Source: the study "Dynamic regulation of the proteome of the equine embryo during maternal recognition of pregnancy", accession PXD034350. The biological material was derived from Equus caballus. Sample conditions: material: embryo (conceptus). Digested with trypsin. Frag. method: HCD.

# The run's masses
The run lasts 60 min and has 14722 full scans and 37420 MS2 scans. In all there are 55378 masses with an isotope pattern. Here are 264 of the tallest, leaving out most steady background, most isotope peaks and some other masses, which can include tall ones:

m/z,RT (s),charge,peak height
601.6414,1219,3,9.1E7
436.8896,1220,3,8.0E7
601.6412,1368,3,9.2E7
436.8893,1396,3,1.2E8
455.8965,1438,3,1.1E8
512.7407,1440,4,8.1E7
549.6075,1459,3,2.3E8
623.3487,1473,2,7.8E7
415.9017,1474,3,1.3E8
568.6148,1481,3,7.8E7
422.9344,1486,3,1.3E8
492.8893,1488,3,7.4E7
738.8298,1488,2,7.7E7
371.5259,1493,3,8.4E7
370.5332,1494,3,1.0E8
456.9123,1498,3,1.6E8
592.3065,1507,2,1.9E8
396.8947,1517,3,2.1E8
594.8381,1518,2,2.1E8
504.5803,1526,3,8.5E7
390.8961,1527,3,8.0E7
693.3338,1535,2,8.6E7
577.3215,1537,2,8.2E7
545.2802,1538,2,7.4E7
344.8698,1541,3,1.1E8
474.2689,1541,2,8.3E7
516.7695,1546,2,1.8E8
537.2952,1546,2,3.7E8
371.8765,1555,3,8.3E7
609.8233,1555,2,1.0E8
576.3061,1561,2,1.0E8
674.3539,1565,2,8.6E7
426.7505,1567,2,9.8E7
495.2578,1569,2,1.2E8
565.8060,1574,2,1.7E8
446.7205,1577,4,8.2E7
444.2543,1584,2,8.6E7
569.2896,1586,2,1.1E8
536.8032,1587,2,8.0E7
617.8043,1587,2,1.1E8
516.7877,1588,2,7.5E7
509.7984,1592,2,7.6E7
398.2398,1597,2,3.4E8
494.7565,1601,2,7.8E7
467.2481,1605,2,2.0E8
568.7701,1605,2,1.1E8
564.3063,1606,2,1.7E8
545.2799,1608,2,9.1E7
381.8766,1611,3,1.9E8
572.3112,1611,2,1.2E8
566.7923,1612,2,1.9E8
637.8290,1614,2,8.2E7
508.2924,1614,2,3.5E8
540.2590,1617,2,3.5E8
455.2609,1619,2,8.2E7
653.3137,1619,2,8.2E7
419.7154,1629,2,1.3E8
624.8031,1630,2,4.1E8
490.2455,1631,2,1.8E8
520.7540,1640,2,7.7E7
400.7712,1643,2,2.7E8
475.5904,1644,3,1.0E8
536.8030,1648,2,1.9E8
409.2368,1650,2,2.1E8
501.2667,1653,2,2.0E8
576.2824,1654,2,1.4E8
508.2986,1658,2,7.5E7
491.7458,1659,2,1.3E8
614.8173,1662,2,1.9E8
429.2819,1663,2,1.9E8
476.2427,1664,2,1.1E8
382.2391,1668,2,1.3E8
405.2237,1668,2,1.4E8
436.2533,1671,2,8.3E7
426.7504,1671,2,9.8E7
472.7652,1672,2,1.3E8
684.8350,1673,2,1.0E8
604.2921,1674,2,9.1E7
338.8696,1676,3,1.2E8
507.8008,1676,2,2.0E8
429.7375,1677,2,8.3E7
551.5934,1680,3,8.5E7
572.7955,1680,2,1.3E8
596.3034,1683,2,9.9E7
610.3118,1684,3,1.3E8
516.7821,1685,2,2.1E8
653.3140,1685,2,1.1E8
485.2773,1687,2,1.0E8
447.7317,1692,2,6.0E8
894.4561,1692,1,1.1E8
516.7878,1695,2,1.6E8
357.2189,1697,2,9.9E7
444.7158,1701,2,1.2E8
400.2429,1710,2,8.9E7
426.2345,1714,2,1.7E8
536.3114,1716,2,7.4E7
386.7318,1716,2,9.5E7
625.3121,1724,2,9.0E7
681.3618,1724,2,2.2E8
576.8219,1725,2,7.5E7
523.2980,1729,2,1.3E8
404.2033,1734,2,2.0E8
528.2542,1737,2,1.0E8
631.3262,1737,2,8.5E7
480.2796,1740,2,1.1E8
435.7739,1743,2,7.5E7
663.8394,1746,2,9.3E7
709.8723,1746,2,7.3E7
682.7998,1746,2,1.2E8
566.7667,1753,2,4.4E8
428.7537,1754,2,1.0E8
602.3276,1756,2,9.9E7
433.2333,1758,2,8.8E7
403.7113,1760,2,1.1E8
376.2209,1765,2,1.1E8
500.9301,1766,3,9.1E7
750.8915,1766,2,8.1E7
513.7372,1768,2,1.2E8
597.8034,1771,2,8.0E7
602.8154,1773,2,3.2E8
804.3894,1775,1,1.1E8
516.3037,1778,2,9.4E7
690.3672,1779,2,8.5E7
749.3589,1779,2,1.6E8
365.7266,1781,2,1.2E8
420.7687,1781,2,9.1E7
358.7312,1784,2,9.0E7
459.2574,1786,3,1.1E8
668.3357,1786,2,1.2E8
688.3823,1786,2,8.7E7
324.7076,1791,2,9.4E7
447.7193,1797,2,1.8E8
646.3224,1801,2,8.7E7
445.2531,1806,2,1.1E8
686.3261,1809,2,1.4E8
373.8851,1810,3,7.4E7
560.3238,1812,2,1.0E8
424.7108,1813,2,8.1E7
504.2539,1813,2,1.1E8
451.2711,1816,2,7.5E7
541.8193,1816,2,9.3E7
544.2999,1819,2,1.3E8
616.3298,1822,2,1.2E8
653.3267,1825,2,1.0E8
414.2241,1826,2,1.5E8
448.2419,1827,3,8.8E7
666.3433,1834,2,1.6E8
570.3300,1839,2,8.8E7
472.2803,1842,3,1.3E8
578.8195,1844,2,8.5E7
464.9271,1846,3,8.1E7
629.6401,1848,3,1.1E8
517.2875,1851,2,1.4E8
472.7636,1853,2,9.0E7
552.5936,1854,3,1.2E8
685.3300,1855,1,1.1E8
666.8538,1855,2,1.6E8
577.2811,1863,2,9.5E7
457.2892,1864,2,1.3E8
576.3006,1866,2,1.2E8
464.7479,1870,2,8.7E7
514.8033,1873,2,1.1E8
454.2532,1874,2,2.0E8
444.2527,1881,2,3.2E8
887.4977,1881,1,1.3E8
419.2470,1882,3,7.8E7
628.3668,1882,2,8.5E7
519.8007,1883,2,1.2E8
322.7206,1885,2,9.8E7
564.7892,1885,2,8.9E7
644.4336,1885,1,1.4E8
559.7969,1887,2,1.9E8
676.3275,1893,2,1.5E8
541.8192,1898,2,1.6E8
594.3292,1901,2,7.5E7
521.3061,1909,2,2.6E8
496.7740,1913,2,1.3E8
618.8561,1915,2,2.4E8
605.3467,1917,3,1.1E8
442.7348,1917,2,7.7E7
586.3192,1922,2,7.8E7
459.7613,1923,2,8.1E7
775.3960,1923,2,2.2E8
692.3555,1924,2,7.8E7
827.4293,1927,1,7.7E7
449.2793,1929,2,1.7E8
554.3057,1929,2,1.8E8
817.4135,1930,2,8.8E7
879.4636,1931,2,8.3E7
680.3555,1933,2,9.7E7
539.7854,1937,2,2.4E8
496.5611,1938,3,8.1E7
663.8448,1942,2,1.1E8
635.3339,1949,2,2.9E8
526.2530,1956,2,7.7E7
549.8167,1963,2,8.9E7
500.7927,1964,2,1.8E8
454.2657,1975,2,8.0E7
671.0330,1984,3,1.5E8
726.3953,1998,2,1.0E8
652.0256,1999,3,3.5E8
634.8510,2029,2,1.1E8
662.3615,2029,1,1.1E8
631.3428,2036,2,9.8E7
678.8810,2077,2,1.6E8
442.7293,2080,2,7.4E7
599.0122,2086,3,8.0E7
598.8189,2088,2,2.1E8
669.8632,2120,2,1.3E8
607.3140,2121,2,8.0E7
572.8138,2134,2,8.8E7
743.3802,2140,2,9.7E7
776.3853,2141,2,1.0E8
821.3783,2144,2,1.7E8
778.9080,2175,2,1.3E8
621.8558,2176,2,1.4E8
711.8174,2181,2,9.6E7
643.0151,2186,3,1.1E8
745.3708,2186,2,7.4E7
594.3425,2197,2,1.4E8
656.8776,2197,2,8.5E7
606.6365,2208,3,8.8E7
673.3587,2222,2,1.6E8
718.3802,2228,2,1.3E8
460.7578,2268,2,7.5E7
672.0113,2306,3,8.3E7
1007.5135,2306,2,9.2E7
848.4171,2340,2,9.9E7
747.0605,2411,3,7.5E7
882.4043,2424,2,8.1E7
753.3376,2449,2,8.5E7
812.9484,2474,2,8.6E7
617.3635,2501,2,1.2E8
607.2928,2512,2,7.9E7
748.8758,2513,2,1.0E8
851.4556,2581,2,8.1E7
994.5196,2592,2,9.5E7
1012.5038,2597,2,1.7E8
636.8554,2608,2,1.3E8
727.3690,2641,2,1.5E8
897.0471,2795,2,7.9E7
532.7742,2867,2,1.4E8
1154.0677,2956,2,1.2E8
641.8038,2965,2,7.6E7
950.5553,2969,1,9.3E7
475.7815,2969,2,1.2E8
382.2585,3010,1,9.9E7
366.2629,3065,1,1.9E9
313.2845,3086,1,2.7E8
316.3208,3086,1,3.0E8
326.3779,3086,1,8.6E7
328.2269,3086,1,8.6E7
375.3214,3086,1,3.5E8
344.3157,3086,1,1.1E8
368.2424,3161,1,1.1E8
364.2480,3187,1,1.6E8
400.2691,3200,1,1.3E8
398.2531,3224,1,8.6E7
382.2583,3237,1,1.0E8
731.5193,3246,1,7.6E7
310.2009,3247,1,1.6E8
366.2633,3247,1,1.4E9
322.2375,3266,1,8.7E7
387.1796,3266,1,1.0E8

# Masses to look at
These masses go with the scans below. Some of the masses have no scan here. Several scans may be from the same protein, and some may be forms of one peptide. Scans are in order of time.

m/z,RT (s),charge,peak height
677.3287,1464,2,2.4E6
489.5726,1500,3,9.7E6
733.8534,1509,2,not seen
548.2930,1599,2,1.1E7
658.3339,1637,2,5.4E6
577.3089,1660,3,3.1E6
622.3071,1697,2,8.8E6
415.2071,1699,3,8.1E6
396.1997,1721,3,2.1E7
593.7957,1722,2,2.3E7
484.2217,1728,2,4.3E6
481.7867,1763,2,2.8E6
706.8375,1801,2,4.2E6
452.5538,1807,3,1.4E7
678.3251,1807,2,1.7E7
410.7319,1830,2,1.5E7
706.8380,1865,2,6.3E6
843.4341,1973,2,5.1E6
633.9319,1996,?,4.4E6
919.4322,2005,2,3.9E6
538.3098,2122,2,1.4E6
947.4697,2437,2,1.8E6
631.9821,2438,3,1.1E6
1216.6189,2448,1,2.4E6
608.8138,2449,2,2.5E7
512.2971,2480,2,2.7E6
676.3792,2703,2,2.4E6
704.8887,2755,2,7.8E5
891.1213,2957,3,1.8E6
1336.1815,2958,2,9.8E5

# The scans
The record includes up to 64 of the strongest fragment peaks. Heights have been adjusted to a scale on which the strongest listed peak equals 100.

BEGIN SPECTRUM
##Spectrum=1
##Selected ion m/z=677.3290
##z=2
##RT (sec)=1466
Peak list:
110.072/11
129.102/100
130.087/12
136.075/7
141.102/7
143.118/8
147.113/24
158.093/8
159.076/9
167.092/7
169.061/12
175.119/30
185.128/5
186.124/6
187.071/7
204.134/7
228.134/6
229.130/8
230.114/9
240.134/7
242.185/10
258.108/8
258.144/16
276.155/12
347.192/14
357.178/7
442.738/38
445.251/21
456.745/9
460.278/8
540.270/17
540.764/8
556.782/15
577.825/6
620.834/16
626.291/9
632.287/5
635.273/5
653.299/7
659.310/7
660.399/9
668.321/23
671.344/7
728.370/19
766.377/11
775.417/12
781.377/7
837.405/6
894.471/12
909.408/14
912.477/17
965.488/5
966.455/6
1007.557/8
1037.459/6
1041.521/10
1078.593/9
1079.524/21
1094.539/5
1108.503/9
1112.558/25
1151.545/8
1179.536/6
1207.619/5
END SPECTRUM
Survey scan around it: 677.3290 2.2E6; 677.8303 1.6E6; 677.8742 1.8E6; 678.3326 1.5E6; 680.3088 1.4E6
Fragment annotation:
  175.12 y1
  445.25 y5
  671.34 y7
  728.37 y8
  442.74 y9++
  187.07 b2
  258.11 b3
  626.29 b6
  909.41 b9
  1037.46 b11
  1108.50 b12
  1179.54 b13
  158.09 y1-NH3
  229.13 y2-NH3
  1079.52 y11-NH3
  540.27 y11-NH3++
  169.06 b2-H2O
  159.08 a2
  230.11 a3
  1151.55 a13
  668.32 precursor-H2O++
Match: (+42.01)-SGAPDRGPEAGAAR
Reliability: 99%
Protein: Extended synaptotagmin-2 (ESYT2, A0A3Q2H5M8)
Likely co-fragmented peptide: LKAEHDSILAEK (2+), giving y1 147.11, b2 242.19, y2 276.16, y3 347.19, y4 460.28, y7 775.42, b8 894.47, y8 912.48, b9 1007.56, y9 1041.52, b10 1078.59, y10 1112.56

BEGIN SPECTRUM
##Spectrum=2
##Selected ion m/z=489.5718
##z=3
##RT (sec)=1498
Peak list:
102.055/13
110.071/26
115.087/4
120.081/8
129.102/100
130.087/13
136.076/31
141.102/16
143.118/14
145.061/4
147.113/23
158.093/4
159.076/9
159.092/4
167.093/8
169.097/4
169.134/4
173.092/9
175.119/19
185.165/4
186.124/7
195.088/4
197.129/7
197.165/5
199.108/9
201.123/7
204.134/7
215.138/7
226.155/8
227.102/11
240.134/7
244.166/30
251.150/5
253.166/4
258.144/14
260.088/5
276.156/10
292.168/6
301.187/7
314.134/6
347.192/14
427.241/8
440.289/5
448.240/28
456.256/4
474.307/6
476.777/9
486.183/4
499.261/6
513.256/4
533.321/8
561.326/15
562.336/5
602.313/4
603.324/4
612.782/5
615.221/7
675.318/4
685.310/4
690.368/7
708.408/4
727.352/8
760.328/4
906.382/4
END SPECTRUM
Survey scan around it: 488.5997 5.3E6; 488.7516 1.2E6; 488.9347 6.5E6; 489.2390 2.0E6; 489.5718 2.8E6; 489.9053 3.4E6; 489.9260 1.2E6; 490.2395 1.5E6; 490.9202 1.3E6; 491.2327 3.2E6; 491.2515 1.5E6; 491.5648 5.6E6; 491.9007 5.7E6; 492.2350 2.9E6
Fragment annotation:
  147.11 y1
  276.16 y2
  347.19 y3
  448.24 y4
  561.33 y5
  690.37 y6
  292.17 b2
  906.38 b7
  129.10 y1-H2O
  130.09 y1-NH3
  258.14 y2-H2O
  314.13 PES internal
  486.18 PESD(+57.02) internal
  102.06 immonium E
  136.08 immonium Y
Match: YKPESD(+57.02)ELTAEK
Reliability: 30%
Runners-up: YKPE(+57.02)SDELTAEK (confidence 25%); (+57.02)-YKPESDELTAEK (confidence 15%)
Protein: Protein disulfide-isomerase (P4HB, F7B821), if the peptide is right

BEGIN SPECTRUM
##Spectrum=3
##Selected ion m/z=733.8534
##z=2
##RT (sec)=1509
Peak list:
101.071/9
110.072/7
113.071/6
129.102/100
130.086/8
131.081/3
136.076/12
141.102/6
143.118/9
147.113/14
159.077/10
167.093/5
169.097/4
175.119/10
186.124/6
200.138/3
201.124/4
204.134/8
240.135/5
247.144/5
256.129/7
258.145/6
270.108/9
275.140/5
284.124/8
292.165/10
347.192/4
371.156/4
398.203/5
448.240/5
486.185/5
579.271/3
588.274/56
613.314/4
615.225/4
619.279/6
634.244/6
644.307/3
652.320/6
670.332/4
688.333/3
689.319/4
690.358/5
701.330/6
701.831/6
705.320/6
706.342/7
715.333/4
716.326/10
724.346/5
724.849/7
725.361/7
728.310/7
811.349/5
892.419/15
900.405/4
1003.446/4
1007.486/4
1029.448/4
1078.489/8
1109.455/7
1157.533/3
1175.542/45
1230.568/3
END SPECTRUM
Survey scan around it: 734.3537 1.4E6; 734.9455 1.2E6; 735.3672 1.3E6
Fragment annotation:
  147.11 y1
  347.19 y3
  448.24 y4
  892.42 y8
  1078.49 y9
  1175.54 y10
  588.27 y10++
  652.32 y11++
  292.17 b2
  129.10 y1-H2O
  130.09 y1-NH3
  258.15 y2-H2O
  1157.53 y10-H2O
  579.27 y10-H2O++
  275.14 b2-NH3
  644.31 b5-H2O
  724.85 precursor-H2O++
  371.16 PE(+57.02)S internal
  486.19 PE(+57.02)SD internal
  615.23 PE(+57.02)SDE internal
  728.31 PE(+57.02)SDEL internal
  136.08 immonium Y
Match: YKPE(+57.02)SDELTAEK
Reliability: 90%
Protein: Protein disulfide-isomerase (P4HB, F7B821)

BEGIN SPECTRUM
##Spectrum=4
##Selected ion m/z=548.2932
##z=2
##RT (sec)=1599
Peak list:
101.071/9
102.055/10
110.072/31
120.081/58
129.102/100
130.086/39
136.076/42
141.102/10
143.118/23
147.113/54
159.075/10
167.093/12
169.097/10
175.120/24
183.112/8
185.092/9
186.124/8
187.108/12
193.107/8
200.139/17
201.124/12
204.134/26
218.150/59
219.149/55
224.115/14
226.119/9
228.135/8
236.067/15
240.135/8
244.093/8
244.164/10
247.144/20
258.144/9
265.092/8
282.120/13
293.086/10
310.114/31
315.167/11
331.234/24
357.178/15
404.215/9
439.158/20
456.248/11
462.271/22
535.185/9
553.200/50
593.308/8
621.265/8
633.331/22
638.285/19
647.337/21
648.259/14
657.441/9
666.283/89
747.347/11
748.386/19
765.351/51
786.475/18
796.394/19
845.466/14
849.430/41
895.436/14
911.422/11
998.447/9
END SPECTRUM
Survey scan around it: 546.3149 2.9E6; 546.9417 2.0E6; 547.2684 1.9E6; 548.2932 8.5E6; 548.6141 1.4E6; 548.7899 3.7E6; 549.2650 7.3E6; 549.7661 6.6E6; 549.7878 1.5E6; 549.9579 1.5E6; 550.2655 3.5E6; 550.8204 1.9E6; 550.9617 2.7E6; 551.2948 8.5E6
Fragment annotation:
  147.11 y1
  218.15 y2
  331.23 y3
  786.48 y7
  462.27 y8++
  310.11 b2
  439.16 b3
  553.20 b4
  666.28 b5
  765.35 b6
  129.10 y1-H2O
  130.09 y1-NH3
  200.14 y2-H2O
  201.12 y2-NH3
  535.19 b4-H2O
  747.35 b6-H2O
  282.12 a2
  357.18 ENI internal
  456.25 ENIV internal
  102.06 immonium E
  110.07 immonium H
Match: (+57.02)-DHENIVIAK
Reliability: 85%
Protein: Protein disulfide-isomerase (P4HB, F7B821)

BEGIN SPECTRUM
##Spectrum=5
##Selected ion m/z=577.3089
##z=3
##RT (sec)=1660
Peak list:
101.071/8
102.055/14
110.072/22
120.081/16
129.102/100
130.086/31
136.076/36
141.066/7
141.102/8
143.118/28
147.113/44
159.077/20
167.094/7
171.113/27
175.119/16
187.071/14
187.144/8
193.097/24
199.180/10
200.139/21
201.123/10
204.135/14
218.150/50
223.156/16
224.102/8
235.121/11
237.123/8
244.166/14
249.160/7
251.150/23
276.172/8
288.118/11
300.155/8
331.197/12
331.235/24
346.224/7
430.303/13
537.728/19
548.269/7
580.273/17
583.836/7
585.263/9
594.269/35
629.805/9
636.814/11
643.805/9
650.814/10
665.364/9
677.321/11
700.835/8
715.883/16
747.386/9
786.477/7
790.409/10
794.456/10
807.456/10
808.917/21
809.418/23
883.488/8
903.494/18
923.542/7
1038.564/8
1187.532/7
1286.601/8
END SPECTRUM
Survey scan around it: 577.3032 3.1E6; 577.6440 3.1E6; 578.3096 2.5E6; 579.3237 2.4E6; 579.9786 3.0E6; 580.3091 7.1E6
Against scan 4, the neutral mass is about 634.33 Da heavier. Shared peaks include scan 4's y1, y2, y3 and y7. Moved by the same mass: scan 4's b4 to 1187.53 (b10 here).
Fragment annotation:
  147.11 y1
  218.15 y2
  331.24 y3
  430.30 y4
  786.48 y7
  923.54 y8
  1038.56 y9
  583.84 y10++
  665.36 y11++
  715.88 y12++
  808.92 y14++
  171.11 b2
  300.16 b3
  1187.53 b10
  594.27 b10++
  650.81 b11++
  129.10 y1-H2O
  130.09 y1-NH3
  200.14 y2-H2O
  201.12 y2-NH3
  585.26 b10-H2O++
  143.12 a2
  159.08 GE-CO internal
  187.07 GE internal
  288.12 GET internal
  102.06 immonium E
  110.07 immonium H
  136.08 immonium Y
  809.42 y14++ iso1
Match: LGETYKDHENIVIAK
Reliability: 99%
Protein: Protein disulfide-isomerase (P4HB, F7B821)

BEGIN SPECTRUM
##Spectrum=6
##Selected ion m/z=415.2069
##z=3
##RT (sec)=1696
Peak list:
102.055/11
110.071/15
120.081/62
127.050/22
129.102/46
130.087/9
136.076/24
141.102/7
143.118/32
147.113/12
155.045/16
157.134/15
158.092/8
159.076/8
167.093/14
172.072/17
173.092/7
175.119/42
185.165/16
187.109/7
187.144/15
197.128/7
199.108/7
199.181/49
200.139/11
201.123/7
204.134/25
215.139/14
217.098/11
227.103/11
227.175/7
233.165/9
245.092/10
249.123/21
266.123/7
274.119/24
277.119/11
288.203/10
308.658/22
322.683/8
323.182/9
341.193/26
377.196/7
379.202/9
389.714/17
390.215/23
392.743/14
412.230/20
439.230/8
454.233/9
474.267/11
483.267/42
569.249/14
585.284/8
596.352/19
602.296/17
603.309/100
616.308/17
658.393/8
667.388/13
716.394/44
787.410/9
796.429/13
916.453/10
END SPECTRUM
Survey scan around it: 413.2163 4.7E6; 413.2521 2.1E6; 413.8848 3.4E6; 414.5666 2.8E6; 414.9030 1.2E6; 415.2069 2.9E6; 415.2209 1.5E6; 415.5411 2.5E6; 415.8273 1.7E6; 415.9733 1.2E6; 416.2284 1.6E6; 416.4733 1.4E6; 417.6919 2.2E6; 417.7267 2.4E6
Fragment annotation:
  147.11 y1
  341.19 y2
  412.23 y3
  483.27 y4
  596.35 y5
  667.39 y6
  796.43 y7
  172.07 b2
  129.10 y1-H2O
  130.09 y1-NH3
  323.18 y2-H2O
  389.71 y7-H2O++
  454.23 y8-H2O++
  585.28 y10-NH3++
  155.05 b2-NH3
  102.06 immonium E
  110.07 immonium H
  120.08 immonium F
Match: GNFEEALAAH(+57.02)K
Reliability: 75%
Protein: Protein disulfide-isomerase (P4HB, F7B821), if the peptide is right

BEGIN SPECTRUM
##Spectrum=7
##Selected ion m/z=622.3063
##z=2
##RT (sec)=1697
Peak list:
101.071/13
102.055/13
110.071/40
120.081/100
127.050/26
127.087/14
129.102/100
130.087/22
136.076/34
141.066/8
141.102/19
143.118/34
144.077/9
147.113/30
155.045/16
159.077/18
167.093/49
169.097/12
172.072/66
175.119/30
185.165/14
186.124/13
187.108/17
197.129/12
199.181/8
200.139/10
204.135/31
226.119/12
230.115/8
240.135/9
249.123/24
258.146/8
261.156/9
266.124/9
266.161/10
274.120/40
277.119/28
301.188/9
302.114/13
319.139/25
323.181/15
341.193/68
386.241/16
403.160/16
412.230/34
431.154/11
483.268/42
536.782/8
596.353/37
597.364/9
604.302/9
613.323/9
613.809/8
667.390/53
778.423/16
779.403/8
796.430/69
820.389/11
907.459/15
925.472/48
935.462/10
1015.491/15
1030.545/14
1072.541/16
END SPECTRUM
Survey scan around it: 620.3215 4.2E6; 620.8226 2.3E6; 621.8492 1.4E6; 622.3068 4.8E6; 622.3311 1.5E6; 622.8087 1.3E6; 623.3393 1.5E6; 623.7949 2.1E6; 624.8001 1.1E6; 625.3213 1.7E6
Fragment annotation:
  147.11 y1
  341.19 y2
  412.23 y3
  483.27 y4
  596.35 y5
  667.39 y6
  796.43 y7
  925.47 y8
  1072.54 y9
  172.07 b2
  319.14 b3
  129.10 y1-H2O
  130.09 y1-NH3
  323.18 y2-H2O
  778.42 y7-H2O
  779.40 y7-NH3
  907.46 y8-H2O
  155.05 b2-NH3
  302.11 b3-NH3
  431.15 b4-NH3
  144.08 a2
  249.12 FE-CO internal
  266.12 AH(+57.02) internal
  277.12 FE internal
  102.06 immonium E
  110.07 immonium H
  120.08 immonium F
Match: GNFEEALAAH(+57.02)K
Reliability: 75%
Protein: Protein disulfide-isomerase (P4HB, F7B821), if the peptide is right

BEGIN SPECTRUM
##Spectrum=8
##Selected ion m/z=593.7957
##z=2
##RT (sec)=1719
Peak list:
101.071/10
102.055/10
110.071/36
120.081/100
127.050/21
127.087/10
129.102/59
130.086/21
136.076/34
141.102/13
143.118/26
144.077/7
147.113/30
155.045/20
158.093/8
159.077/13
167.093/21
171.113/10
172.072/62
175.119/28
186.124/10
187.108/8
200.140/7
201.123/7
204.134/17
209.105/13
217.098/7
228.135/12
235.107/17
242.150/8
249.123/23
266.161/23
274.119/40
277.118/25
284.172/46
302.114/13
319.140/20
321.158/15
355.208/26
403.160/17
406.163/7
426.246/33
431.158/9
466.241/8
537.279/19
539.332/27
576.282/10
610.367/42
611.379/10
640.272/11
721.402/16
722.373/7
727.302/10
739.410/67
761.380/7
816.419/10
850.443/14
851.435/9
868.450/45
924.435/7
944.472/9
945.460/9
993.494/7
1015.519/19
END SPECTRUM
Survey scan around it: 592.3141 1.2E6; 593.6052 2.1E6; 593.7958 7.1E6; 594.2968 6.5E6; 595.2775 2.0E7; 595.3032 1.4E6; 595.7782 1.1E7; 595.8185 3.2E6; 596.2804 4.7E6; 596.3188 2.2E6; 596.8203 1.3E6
Fragment annotation:
  147.11 y1
  284.17 y2
  355.21 y3
  426.25 y4
  539.33 y5
  610.37 y6
  739.41 y7
  868.45 y8
  1015.52 y9
  172.07 b2
  319.14 b3
  129.10 y1-H2O
  130.09 y1-NH3
  266.16 y2-H2O
  721.40 y7-H2O
  850.44 y8-H2O
  155.05 b2-NH3
  302.11 b3-NH3
  431.16 b4-NH3
  144.08 a2
  209.11 AH internal
  249.12 FE-CO internal
  277.12 FE internal
  406.16 FEE internal
  102.06 immonium E
  110.07 immonium H
  120.08 immonium F
Match: GNFEEALAAHK
Reliability: 99%
Protein: Protein disulfide-isomerase (P4HB, F7B821)

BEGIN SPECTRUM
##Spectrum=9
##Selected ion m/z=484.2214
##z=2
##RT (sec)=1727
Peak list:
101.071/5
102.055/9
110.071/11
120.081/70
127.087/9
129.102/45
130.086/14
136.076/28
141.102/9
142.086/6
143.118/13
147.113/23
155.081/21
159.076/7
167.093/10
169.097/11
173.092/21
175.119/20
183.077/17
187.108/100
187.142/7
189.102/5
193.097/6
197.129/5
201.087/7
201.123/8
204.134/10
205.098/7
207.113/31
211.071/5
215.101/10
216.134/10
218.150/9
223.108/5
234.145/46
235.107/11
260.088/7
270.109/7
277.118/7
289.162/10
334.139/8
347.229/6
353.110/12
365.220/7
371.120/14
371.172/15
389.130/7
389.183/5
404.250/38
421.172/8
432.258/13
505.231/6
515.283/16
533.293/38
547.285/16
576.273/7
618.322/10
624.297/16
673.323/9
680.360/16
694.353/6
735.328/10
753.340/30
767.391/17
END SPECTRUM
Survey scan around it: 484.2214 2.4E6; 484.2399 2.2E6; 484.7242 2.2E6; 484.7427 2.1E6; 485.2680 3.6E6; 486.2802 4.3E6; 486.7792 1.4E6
Fragment annotation:
  147.11 y1
  218.15 y2
  365.22 y3
  624.30 y5
  753.34 y6
  215.10 b2
  129.10 y1-H2O
  130.09 y1-NH3
  201.12 y2-NH3
  735.33 y6-H2O
  187.11 a2
  371.12 ESD(+57.02)-H2O internal
  389.13 ESD(+57.02) internal
  102.06 immonium E
  120.08 immonium F
Match: DVESD(+57.02)FAK
Reliability: 70%
Protein: Protein disulfide-isomerase (P4HB, F7B821), if the peptide is right

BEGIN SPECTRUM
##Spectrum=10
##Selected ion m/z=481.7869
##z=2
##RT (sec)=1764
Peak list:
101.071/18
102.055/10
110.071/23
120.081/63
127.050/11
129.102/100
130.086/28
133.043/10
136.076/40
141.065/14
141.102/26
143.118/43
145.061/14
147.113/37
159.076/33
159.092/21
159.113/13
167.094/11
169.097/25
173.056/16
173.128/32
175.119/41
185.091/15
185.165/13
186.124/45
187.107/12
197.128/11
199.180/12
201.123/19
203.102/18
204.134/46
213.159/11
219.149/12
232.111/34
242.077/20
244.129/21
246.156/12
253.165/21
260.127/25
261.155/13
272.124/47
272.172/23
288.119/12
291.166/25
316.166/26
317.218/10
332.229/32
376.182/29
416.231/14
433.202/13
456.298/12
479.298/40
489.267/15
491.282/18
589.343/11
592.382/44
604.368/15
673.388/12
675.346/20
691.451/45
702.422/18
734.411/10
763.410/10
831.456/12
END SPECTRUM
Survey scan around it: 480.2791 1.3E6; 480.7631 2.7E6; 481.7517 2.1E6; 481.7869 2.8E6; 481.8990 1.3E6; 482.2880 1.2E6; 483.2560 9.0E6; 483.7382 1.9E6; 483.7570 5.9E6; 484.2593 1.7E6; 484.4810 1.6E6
Fragment annotation:
  147.11 y1
  332.23 y2
  479.30 y3
  592.38 y4
  691.45 y5
  173.06 b2
  272.12 b3
  129.10 y1-H2O
  130.09 y1-NH3
  145.06 a2
  244.13 a3
  120.08 immonium F
Match: DGVVLFK(+57.02)K
Reliability: 65%
Runners-up: DGVVLFKK(+57.02) (confidence 10%)
Protein: Protein disulfide-isomerase (P4HB, F7B821), if the peptide is right

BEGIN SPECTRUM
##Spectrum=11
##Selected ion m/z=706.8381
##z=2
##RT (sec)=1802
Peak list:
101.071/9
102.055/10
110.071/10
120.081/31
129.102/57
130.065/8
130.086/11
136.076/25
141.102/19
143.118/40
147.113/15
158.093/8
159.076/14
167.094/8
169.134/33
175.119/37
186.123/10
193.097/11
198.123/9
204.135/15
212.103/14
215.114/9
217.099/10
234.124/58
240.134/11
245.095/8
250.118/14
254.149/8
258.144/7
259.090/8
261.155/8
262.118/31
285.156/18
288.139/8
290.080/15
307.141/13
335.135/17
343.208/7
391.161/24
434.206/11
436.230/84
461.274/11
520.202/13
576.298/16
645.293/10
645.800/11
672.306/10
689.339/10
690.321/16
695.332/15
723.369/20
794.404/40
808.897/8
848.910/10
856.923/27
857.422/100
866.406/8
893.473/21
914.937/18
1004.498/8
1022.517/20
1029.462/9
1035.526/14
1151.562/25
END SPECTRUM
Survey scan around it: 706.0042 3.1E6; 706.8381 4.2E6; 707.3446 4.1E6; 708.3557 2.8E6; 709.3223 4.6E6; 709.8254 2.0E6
Fragment annotation:
  147.11 y1
  461.27 y3
  576.30 y4
  723.37 y5
  794.40 y6
  893.47 y7
  1022.52 y8
  1151.56 y9
  262.12 b2
  391.16 b3
  520.20 b4
  129.10 y1-H2O
  130.09 y1-NH3
  1004.50 y8-H2O
  245.10 b2-NH3
  672.31 b6-H2O
  234.12 a2
  102.06 immonium E
  120.08 immonium F
Match: NFEEVAFDE(+57.02)KK
Reliability: 55%
Runners-up: NFEEVAFDEK(+57.02)K (confidence 20%)
Protein: Protein disulfide-isomerase (P4HB, F7B821), if the peptide is right

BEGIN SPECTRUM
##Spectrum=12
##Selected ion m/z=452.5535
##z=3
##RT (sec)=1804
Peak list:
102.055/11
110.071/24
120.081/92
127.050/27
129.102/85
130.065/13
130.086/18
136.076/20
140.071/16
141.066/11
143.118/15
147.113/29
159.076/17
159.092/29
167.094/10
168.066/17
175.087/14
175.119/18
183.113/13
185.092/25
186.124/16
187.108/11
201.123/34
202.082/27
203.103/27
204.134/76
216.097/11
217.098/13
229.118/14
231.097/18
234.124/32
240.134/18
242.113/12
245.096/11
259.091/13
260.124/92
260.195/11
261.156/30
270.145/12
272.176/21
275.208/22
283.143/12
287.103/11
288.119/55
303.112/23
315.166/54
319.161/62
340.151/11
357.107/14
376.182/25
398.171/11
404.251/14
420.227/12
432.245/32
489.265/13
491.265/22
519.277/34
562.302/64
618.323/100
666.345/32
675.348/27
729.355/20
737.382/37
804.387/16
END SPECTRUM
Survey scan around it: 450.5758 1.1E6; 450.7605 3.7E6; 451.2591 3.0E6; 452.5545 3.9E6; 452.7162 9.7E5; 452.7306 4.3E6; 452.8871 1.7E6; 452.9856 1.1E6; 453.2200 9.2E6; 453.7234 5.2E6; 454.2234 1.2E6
Fragment annotation:
  147.11 y1
  275.21 y2
  404.25 y3
  519.28 y4
  666.35 y5
  737.38 y6
  129.10 y1-H2O
  130.09 y1-NH3
  234.12 a2
  102.06 immonium E
  120.08 immonium F
Match: NFEEVAFDEKK
Reliability: 99%
Protein: Protein disulfide-isomerase (P4HB, F7B821)

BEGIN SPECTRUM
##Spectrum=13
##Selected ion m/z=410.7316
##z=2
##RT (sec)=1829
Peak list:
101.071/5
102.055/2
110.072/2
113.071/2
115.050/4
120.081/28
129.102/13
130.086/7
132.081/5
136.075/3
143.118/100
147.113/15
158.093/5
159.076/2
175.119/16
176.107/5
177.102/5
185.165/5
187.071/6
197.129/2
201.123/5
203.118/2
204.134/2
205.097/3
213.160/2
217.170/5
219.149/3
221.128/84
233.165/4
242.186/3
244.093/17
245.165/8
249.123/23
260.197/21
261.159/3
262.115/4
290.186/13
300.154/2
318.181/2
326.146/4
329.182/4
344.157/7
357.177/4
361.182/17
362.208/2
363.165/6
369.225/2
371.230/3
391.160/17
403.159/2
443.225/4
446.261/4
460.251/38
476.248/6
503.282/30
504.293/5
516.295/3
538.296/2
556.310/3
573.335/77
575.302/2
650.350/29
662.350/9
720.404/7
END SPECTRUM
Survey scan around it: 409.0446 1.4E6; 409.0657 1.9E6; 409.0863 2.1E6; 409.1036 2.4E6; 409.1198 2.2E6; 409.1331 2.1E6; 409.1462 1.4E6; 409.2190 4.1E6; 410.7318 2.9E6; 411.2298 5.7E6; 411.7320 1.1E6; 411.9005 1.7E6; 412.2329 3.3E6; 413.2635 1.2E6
Fragment annotation:
  147.11 y1
  260.20 y2
  446.26 y4
  503.28 y5
  650.35 y6
  318.18 b2
  129.10 y1-H2O
  130.09 y1-NH3
  242.19 y2-H2O
  371.23 y3-H2O
  143.12 a1
  290.19 a2
  244.09 GGE internal
  300.15 GEI internal
  357.18 GGEI internal
  391.16 FGGE internal
  102.06 immonium E
  120.08 immonium F
Match: (+57.02)-IFGGEIK
Reliability: 75%
Protein: Protein disulfide-isomerase (P4HB, F7B821), if the peptide is right

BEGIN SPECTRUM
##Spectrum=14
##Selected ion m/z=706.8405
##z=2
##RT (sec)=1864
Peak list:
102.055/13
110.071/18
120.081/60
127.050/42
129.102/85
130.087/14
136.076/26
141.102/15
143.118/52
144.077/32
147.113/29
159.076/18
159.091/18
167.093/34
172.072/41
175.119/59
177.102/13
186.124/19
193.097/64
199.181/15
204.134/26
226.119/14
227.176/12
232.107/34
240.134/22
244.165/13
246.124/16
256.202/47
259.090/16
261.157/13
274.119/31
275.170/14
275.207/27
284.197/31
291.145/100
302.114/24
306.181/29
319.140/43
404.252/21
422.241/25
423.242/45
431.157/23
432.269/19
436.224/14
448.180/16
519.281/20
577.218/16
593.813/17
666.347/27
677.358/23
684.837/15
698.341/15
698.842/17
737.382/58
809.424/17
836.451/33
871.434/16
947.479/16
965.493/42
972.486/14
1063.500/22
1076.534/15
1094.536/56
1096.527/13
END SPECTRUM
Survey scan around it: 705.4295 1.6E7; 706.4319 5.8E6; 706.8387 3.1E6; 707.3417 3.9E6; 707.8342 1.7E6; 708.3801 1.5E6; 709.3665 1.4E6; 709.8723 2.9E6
Against scan 12, the neutral mass is about 57.03 Da heavier. Shared peaks include scan 12's y1, y2, y3, y4, y5 and y6.
Fragment annotation:
  147.11 y1
  275.21 y2
  404.25 y3
  519.28 y4
  666.35 y5
  737.38 y6
  836.45 y7
  965.49 y8
  1094.54 y9
  172.07 b1
  319.14 b2
  448.18 b3
  129.10 y1-H2O
  130.09 y1-NH3
  947.48 y8-H2O
  1076.53 y9-H2O
  302.11 b2-NH3
  431.16 b3-NH3
  144.08 a1
  291.15 a2
  102.06 immonium E
  120.08 immonium F
Match: (+57.02)-NFEEVAFDEKK
Reliability: 75%
Protein: Protein disulfide-isomerase (P4HB, F7B821), if the peptide is right

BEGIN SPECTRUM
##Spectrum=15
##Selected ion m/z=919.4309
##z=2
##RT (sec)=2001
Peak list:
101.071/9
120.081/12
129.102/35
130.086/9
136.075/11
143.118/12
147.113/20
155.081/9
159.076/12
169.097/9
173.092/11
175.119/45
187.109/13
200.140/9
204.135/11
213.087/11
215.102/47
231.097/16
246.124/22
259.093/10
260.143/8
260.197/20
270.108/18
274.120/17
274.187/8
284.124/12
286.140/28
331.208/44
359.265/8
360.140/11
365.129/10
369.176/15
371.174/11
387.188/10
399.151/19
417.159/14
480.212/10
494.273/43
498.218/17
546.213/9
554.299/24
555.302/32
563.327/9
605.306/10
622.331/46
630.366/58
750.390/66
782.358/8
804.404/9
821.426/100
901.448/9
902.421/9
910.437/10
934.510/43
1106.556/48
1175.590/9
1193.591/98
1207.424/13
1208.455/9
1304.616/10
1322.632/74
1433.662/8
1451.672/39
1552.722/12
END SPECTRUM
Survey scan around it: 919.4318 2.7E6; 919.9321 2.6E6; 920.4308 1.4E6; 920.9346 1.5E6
Fragment annotation:
  175.12 y1
  274.19 y2
  331.21 y3
  494.27 y4
  622.33 y5
  750.39 y6
  821.43 y7
  934.51 y8
  1106.56 y9
  1193.59 y10
  1322.63 y11
  1451.67 y12
  1552.72 y13
  215.10 b2
  286.14 b3
  387.19 b4
  605.31 y5-NH3
  804.40 y7-NH3
  1175.59 y10-H2O
  1304.62 y11-H2O
  1433.66 y12-H2O
  369.18 b4-H2O
  498.22 b5-H2O
  187.11 a2
  155.08 AT-H2O internal
  173.09 AT internal
  213.09 TE-H2O internal
  231.10 TE internal
  259.09 EE internal
  360.14 TEE internal
  417.16 DATE internal
  101.07 immonium Q
  136.08 immonium Y
Match: VDATEESD(+57.02)LAQQYGVR
Reliability: 90%
Protein: Protein disulfide-isomerase (P4HB, F7B821)

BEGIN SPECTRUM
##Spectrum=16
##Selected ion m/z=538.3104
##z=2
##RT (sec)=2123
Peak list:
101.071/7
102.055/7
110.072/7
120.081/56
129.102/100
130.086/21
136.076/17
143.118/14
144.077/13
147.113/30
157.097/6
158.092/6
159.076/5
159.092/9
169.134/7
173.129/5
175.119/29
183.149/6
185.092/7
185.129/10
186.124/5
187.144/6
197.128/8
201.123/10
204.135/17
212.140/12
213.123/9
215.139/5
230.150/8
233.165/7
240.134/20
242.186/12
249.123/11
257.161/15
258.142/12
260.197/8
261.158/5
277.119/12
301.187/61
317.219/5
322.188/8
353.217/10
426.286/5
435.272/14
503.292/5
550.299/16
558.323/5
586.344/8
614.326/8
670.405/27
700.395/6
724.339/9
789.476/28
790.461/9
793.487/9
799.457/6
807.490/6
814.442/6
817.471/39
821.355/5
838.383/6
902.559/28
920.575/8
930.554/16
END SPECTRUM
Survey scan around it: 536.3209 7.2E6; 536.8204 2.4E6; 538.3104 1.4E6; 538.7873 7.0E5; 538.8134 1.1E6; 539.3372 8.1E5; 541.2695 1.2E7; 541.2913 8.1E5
Fragment annotation:
  147.11 y1
  204.14 y2
  301.19 y3
  558.32 y6
  157.10 b1
  258.14 b2
  130.09 y1-NH3
  186.12 y2-H2O
  240.13 b2-H2O
  353.22 b3-H2O
  129.10 a1
  230.15 a2
  120.08 immonium F
Match: (+57.02)-VTLFSAVPGK
Reliability: 90%
Protein: Acyl-coenzyme A thioesterase 13 (ACOT13, A0A3Q2HGG3)

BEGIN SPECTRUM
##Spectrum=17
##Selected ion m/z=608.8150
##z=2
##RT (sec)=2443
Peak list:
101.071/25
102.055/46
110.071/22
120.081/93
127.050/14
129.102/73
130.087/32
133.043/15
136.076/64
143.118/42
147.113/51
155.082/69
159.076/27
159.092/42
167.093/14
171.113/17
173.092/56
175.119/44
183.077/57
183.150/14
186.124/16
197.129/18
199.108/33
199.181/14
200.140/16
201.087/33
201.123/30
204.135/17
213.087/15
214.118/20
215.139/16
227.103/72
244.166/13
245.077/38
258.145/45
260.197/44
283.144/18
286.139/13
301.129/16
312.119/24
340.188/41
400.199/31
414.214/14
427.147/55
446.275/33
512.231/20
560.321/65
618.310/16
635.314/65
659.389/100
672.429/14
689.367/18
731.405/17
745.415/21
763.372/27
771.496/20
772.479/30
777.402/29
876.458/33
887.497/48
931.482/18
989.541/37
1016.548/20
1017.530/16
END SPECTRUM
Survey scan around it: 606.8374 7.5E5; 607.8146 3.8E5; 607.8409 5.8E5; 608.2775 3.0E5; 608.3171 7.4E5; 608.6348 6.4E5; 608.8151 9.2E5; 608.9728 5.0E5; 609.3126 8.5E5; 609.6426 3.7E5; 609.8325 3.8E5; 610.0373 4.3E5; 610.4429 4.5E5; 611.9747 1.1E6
Fragment annotation:
  147.11 y1
  260.20 y2
  446.28 y3
  560.32 y4
  659.39 y5
  772.48 y6
  887.50 y7
  1016.55 y8
  201.09 b2
  129.10 y1-H2O
  130.09 y1-NH3
  183.08 b2-H2O
  312.12 b3-H2O
  427.15 b4-H2O
  102.06 a1
  173.09 a2
  400.20 VNW internal
  414.21 NWL internal
  159.09 immonium W
Match: EAEDIVNWLK
Reliability: 99%
Protein: Protein disulfide-isomerase (P4HB, F7B821)

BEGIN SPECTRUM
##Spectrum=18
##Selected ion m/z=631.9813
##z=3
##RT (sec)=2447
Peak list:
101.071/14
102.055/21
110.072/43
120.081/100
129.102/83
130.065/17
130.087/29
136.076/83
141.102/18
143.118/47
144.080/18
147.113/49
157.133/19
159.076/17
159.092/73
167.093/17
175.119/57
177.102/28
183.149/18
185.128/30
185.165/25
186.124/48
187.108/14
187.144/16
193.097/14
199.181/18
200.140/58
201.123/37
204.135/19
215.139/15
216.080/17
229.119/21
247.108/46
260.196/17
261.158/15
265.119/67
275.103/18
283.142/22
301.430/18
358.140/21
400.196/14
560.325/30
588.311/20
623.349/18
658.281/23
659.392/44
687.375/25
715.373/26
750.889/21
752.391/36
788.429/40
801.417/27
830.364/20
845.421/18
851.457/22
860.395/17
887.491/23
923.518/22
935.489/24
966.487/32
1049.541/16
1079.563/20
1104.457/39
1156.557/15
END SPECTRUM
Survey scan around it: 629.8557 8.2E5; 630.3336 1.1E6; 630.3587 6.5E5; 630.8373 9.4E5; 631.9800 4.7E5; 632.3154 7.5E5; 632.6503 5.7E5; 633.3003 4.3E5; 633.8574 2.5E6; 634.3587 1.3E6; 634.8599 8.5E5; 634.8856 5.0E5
Relative to scan 17, the neutral mass is about 677.31 Da heavier. Recurring here: that scan's y1, y2, y4, y5 and y7.
Fragment annotation:
  147.11 y1
  260.20 y2
  560.33 y4
  659.39 y5
  887.49 y7
  715.37 y12++
  750.89 y13++
  801.42 y14++
  129.10 y1-H2O
  130.09 y1-NH3
  275.10 b2-H2O
  860.40 b8-H2O
  1104.46 b10-H2O
  102.06 a1
  265.12 a2
  400.20 VNW internal
  136.08 immonium Y
  159.09 immonium W
Match: EYTAGREAEDIVNWLK
Reliability: 98%
Protein: Protein disulfide-isomerase (P4HB, F7B821)

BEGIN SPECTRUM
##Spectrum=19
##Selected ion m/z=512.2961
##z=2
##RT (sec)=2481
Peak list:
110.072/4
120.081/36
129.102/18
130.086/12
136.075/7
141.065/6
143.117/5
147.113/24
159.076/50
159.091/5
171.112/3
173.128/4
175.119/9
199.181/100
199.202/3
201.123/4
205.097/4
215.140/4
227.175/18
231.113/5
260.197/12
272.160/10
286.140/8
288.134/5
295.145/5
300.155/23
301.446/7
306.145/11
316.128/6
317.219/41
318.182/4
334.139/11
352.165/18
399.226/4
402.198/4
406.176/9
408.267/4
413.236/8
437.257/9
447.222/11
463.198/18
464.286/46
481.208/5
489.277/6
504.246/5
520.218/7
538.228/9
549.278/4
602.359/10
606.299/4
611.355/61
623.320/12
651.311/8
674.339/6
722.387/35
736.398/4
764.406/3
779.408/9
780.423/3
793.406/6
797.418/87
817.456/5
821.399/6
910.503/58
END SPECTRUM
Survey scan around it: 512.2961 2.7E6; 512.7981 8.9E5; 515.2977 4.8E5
Fragment annotation:
  147.11 y1
  260.20 y2
  317.22 y3
  464.29 y4
  611.36 y5
  797.42 y6
  910.50 y7
  227.18 b2
  413.24 b3
  129.10 y1-H2O
  130.09 y1-NH3
  779.41 y6-H2O
  199.18 a2
  143.12 GL-CO internal
  171.11 GL internal
  205.10 FG internal
  272.16 LE(+57.02)-CO internal
  295.15 FF internal
  300.16 LE(+57.02) internal
  306.15 E(+57.02)F-CO internal
  316.13 E(+57.02)F-H2O internal
  318.18 FGL internal
  334.14 E(+57.02)F internal
  352.17 FFG internal
  447.22 LE(+57.02)F internal
  463.20 E(+57.02)FF-H2O internal
  481.21 E(+57.02)FF internal
  538.23 E(+57.02)FFG internal
  120.08 immonium F
Match: ILE(+57.02)FFGLK
Reliability: 90%
Protein: Protein disulfide-isomerase (P4HB, F7B821)

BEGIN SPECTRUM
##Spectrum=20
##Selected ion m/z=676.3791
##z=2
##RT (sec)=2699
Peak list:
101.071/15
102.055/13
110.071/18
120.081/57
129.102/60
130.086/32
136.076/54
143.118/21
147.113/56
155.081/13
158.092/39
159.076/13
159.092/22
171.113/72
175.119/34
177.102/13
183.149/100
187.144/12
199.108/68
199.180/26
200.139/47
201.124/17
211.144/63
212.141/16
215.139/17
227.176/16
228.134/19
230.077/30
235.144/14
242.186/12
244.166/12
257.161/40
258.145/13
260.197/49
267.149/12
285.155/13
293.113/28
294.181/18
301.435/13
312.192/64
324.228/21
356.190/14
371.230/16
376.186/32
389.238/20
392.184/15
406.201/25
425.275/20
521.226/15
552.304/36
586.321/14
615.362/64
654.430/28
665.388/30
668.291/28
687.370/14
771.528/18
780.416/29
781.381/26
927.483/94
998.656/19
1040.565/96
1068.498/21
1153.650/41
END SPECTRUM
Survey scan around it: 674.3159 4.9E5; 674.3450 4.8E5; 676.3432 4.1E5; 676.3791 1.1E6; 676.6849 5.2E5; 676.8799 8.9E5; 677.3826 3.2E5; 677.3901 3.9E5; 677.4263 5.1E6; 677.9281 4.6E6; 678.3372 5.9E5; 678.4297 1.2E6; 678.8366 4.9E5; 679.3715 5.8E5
Fragment annotation:
  147.11 y1
  260.20 y2
  389.24 y3
  552.30 y4
  665.39 y5
  780.42 y6
  927.48 y7
  1040.57 y8
  1153.65 y9
  199.11 b2
  312.19 b3
  425.28 b4
  687.37 b6
  129.10 y1-H2O
  130.09 y1-NH3
  242.19 y2-H2O
  371.23 y3-H2O
  294.18 b3-H2O
  171.11 a2
  183.15 PI-CO internal
  199.18 IL-CO internal
  211.14 PI internal
  227.18 IL internal
  293.11 YE internal
  324.23 PIL internal
  376.19 LFD internal
  392.18 DIY internal
  406.20 IYE internal
  521.23 DIYE internal
  586.32 PILFD internal
  102.06 immonium E
  120.08 immonium F
  136.08 immonium Y
Match: TPILFDIYEIK
Reliability: 99%
Protein: Annexin (ANXA11, A0A9L0SHJ3)

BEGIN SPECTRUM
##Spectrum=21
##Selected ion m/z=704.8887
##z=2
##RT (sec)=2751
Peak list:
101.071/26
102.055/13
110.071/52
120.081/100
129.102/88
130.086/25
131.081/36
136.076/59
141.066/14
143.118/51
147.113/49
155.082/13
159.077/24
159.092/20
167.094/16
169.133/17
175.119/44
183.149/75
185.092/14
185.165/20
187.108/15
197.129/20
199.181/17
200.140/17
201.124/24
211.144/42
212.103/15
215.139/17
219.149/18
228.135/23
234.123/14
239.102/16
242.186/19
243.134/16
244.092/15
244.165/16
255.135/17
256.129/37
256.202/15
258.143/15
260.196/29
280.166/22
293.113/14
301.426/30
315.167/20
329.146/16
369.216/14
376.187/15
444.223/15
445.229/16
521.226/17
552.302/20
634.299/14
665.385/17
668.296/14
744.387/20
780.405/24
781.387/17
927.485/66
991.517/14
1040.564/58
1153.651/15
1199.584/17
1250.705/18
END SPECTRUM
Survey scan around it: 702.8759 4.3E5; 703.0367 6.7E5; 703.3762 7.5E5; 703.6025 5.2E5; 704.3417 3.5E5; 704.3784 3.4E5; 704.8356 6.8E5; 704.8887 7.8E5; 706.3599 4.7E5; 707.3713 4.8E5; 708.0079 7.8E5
Relative to scan 20, this peptide measures about 57.02 Da heavier. The peaks in common include that scan's y1, y2, y4, y5, y6, y7, y8 and y9. Shifted by that mass: that scan's b2 to 256.13, b3 to 369.22, b6 to 744.39.
Fragment annotation:
  147.11 y1
  260.20 y2
  552.30 y4
  665.39 y5
  780.41 y6
  927.49 y7
  1040.56 y8
  1153.65 y9
  1250.71 y10
  159.08 b1
  256.13 b2
  369.22 b3
  744.39 b6
  129.10 y1-H2O
  130.09 y1-NH3
  242.19 y2-H2O
  131.08 a1
  228.14 a2
  376.19 LFD internal
  521.23 DIYE internal
  102.06 immonium E
  120.08 immonium F
  136.08 immonium Y
Match: (+57.02)-TPILFDIYEIK
Reliability: 80%
Protein: Annexin (ANXA11, A0A9L0SHJ3), if the peptide is right

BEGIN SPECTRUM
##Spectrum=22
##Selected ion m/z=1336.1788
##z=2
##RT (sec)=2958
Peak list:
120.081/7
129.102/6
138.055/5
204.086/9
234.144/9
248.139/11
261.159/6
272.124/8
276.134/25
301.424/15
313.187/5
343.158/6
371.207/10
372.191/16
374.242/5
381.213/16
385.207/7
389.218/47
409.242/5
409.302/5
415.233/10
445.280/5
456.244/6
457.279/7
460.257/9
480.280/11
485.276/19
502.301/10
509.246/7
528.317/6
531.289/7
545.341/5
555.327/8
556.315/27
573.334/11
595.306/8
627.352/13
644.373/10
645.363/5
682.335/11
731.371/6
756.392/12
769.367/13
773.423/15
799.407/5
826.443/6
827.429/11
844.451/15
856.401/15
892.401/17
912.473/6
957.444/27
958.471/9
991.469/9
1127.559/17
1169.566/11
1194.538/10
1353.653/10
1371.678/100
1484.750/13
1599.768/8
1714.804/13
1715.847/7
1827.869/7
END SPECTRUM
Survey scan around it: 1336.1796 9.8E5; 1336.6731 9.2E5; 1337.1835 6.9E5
Fragment annotation:
  234.14 y2
  381.21 y3
  480.28 y4
  595.31 y5
  682.34 y6
  769.37 y7
  856.40 y8
  957.44 y9
  1127.56 y11
  1371.68 y13
  1484.75 y14
  1599.77 y15
  1714.80 y16
  1827.87 y17
  276.13 b2
  389.22 b3
  502.30 b4
  573.33 b5
  644.37 b6
  773.42 b7
  844.45 b8
  129.10 y1-H2O
  1353.65 y13-H2O
  371.21 b3-H2O
  372.19 b3-NH3
  485.28 b4-NH3
  555.33 b5-H2O
  556.32 b5-NH3
  627.35 b6-NH3
  756.39 b7-NH3
  826.44 b8-H2O
  827.43 b8-NH3
  1169.57 b11-H2O
  248.14 a2
  545.34 a5
  261.16 FL internal
  272.12 AAE internal
  343.16 AAEA internal
  374.24 FLL internal
  385.21 LAAE internal
  415.23 IPFG internal
  445.28 FLLA internal
  120.08 immonium F
Match: QFLLAAEAIDDIPFGITSSSDVFSK
Reliability: 99%
Protein: Protein disulfide-isomerase (P4HB, F7B821)

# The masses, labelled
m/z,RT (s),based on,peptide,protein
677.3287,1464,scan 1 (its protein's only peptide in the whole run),(+42.01)-SGAPDRGPEAGAAR,ESYT2 (rests on one peptide)
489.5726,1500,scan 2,YKPESD(+57.02)ELTAEK (only a guess),"P4HB, if the peptide is right"
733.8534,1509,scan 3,YKPE(+57.02)SDELTAEK,P4HB
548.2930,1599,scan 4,(+57.02)-DHENIVIAK,P4HB
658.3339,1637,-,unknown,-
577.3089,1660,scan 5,LGETYKDHENIVIAK,P4HB
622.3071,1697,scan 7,GNFEEALAAH(+57.02)K (uncertain),"P4HB, if the peptide is right"
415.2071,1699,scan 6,GNFEEALAAH(+57.02)K (uncertain),"P4HB, if the peptide is right"
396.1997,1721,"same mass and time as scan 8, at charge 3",GNFEEALAAHK,P4HB
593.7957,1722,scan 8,GNFEEALAAHK,P4HB
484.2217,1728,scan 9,DVESD(+57.02)FAK (uncertain),"P4HB, if the peptide is right"
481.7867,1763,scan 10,DGVVLFK(+57.02)K (uncertain),"P4HB, if the peptide is right"
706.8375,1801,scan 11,NFEEVAFDE(+57.02)KK (uncertain),"P4HB, if the peptide is right"
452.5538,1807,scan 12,NFEEVAFDEKK,P4HB
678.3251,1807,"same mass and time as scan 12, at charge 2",NFEEVAFDEKK,P4HB
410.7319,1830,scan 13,(+57.02)-IFGGEIK (uncertain),"P4HB, if the peptide is right"
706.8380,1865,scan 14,(+57.02)-NFEEVAFDEKK (uncertain),"P4HB, if the peptide is right"
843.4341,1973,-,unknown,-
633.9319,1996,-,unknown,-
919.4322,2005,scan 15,VDATEESD(+57.02)LAQQYGVR,P4HB
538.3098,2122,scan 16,(+57.02)-VTLFSAVPGK,ACOT13
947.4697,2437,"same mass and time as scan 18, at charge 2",EYTAGREAEDIVNWLK,P4HB
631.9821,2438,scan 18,EYTAGREAEDIVNWLK,P4HB
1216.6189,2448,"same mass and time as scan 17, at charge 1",EAEDIVNWLK,P4HB
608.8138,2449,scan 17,EAEDIVNWLK,P4HB
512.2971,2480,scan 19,ILE(+57.02)FFGLK,P4HB
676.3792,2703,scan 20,TPILFDIYEIK,ANXA11
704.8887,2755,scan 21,(+57.02)-TPILFDIYEIK (uncertain),"ANXA11, if the peptide is right"
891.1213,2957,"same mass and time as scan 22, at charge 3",QFLLAAEAIDDIPFGITSSSDVFSK,P4HB
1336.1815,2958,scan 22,QFLLAAEAIDDIPFGITSSSDVFSK,P4HB

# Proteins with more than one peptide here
- Scans 3, 4, 5, 8, 12, 15, 17, 18, 19 and 22: 10 peptides of Protein disulfide-isomerase (P4HB, F7B821). These scans cover residues 34-44, 84-99, 117-132, 173-197, 303-310, 329-340, 378-388 and 412-426 of its 510 residues. Scans 2, 6, 7, 9, 10, 11, 13 and 14 may belong here too.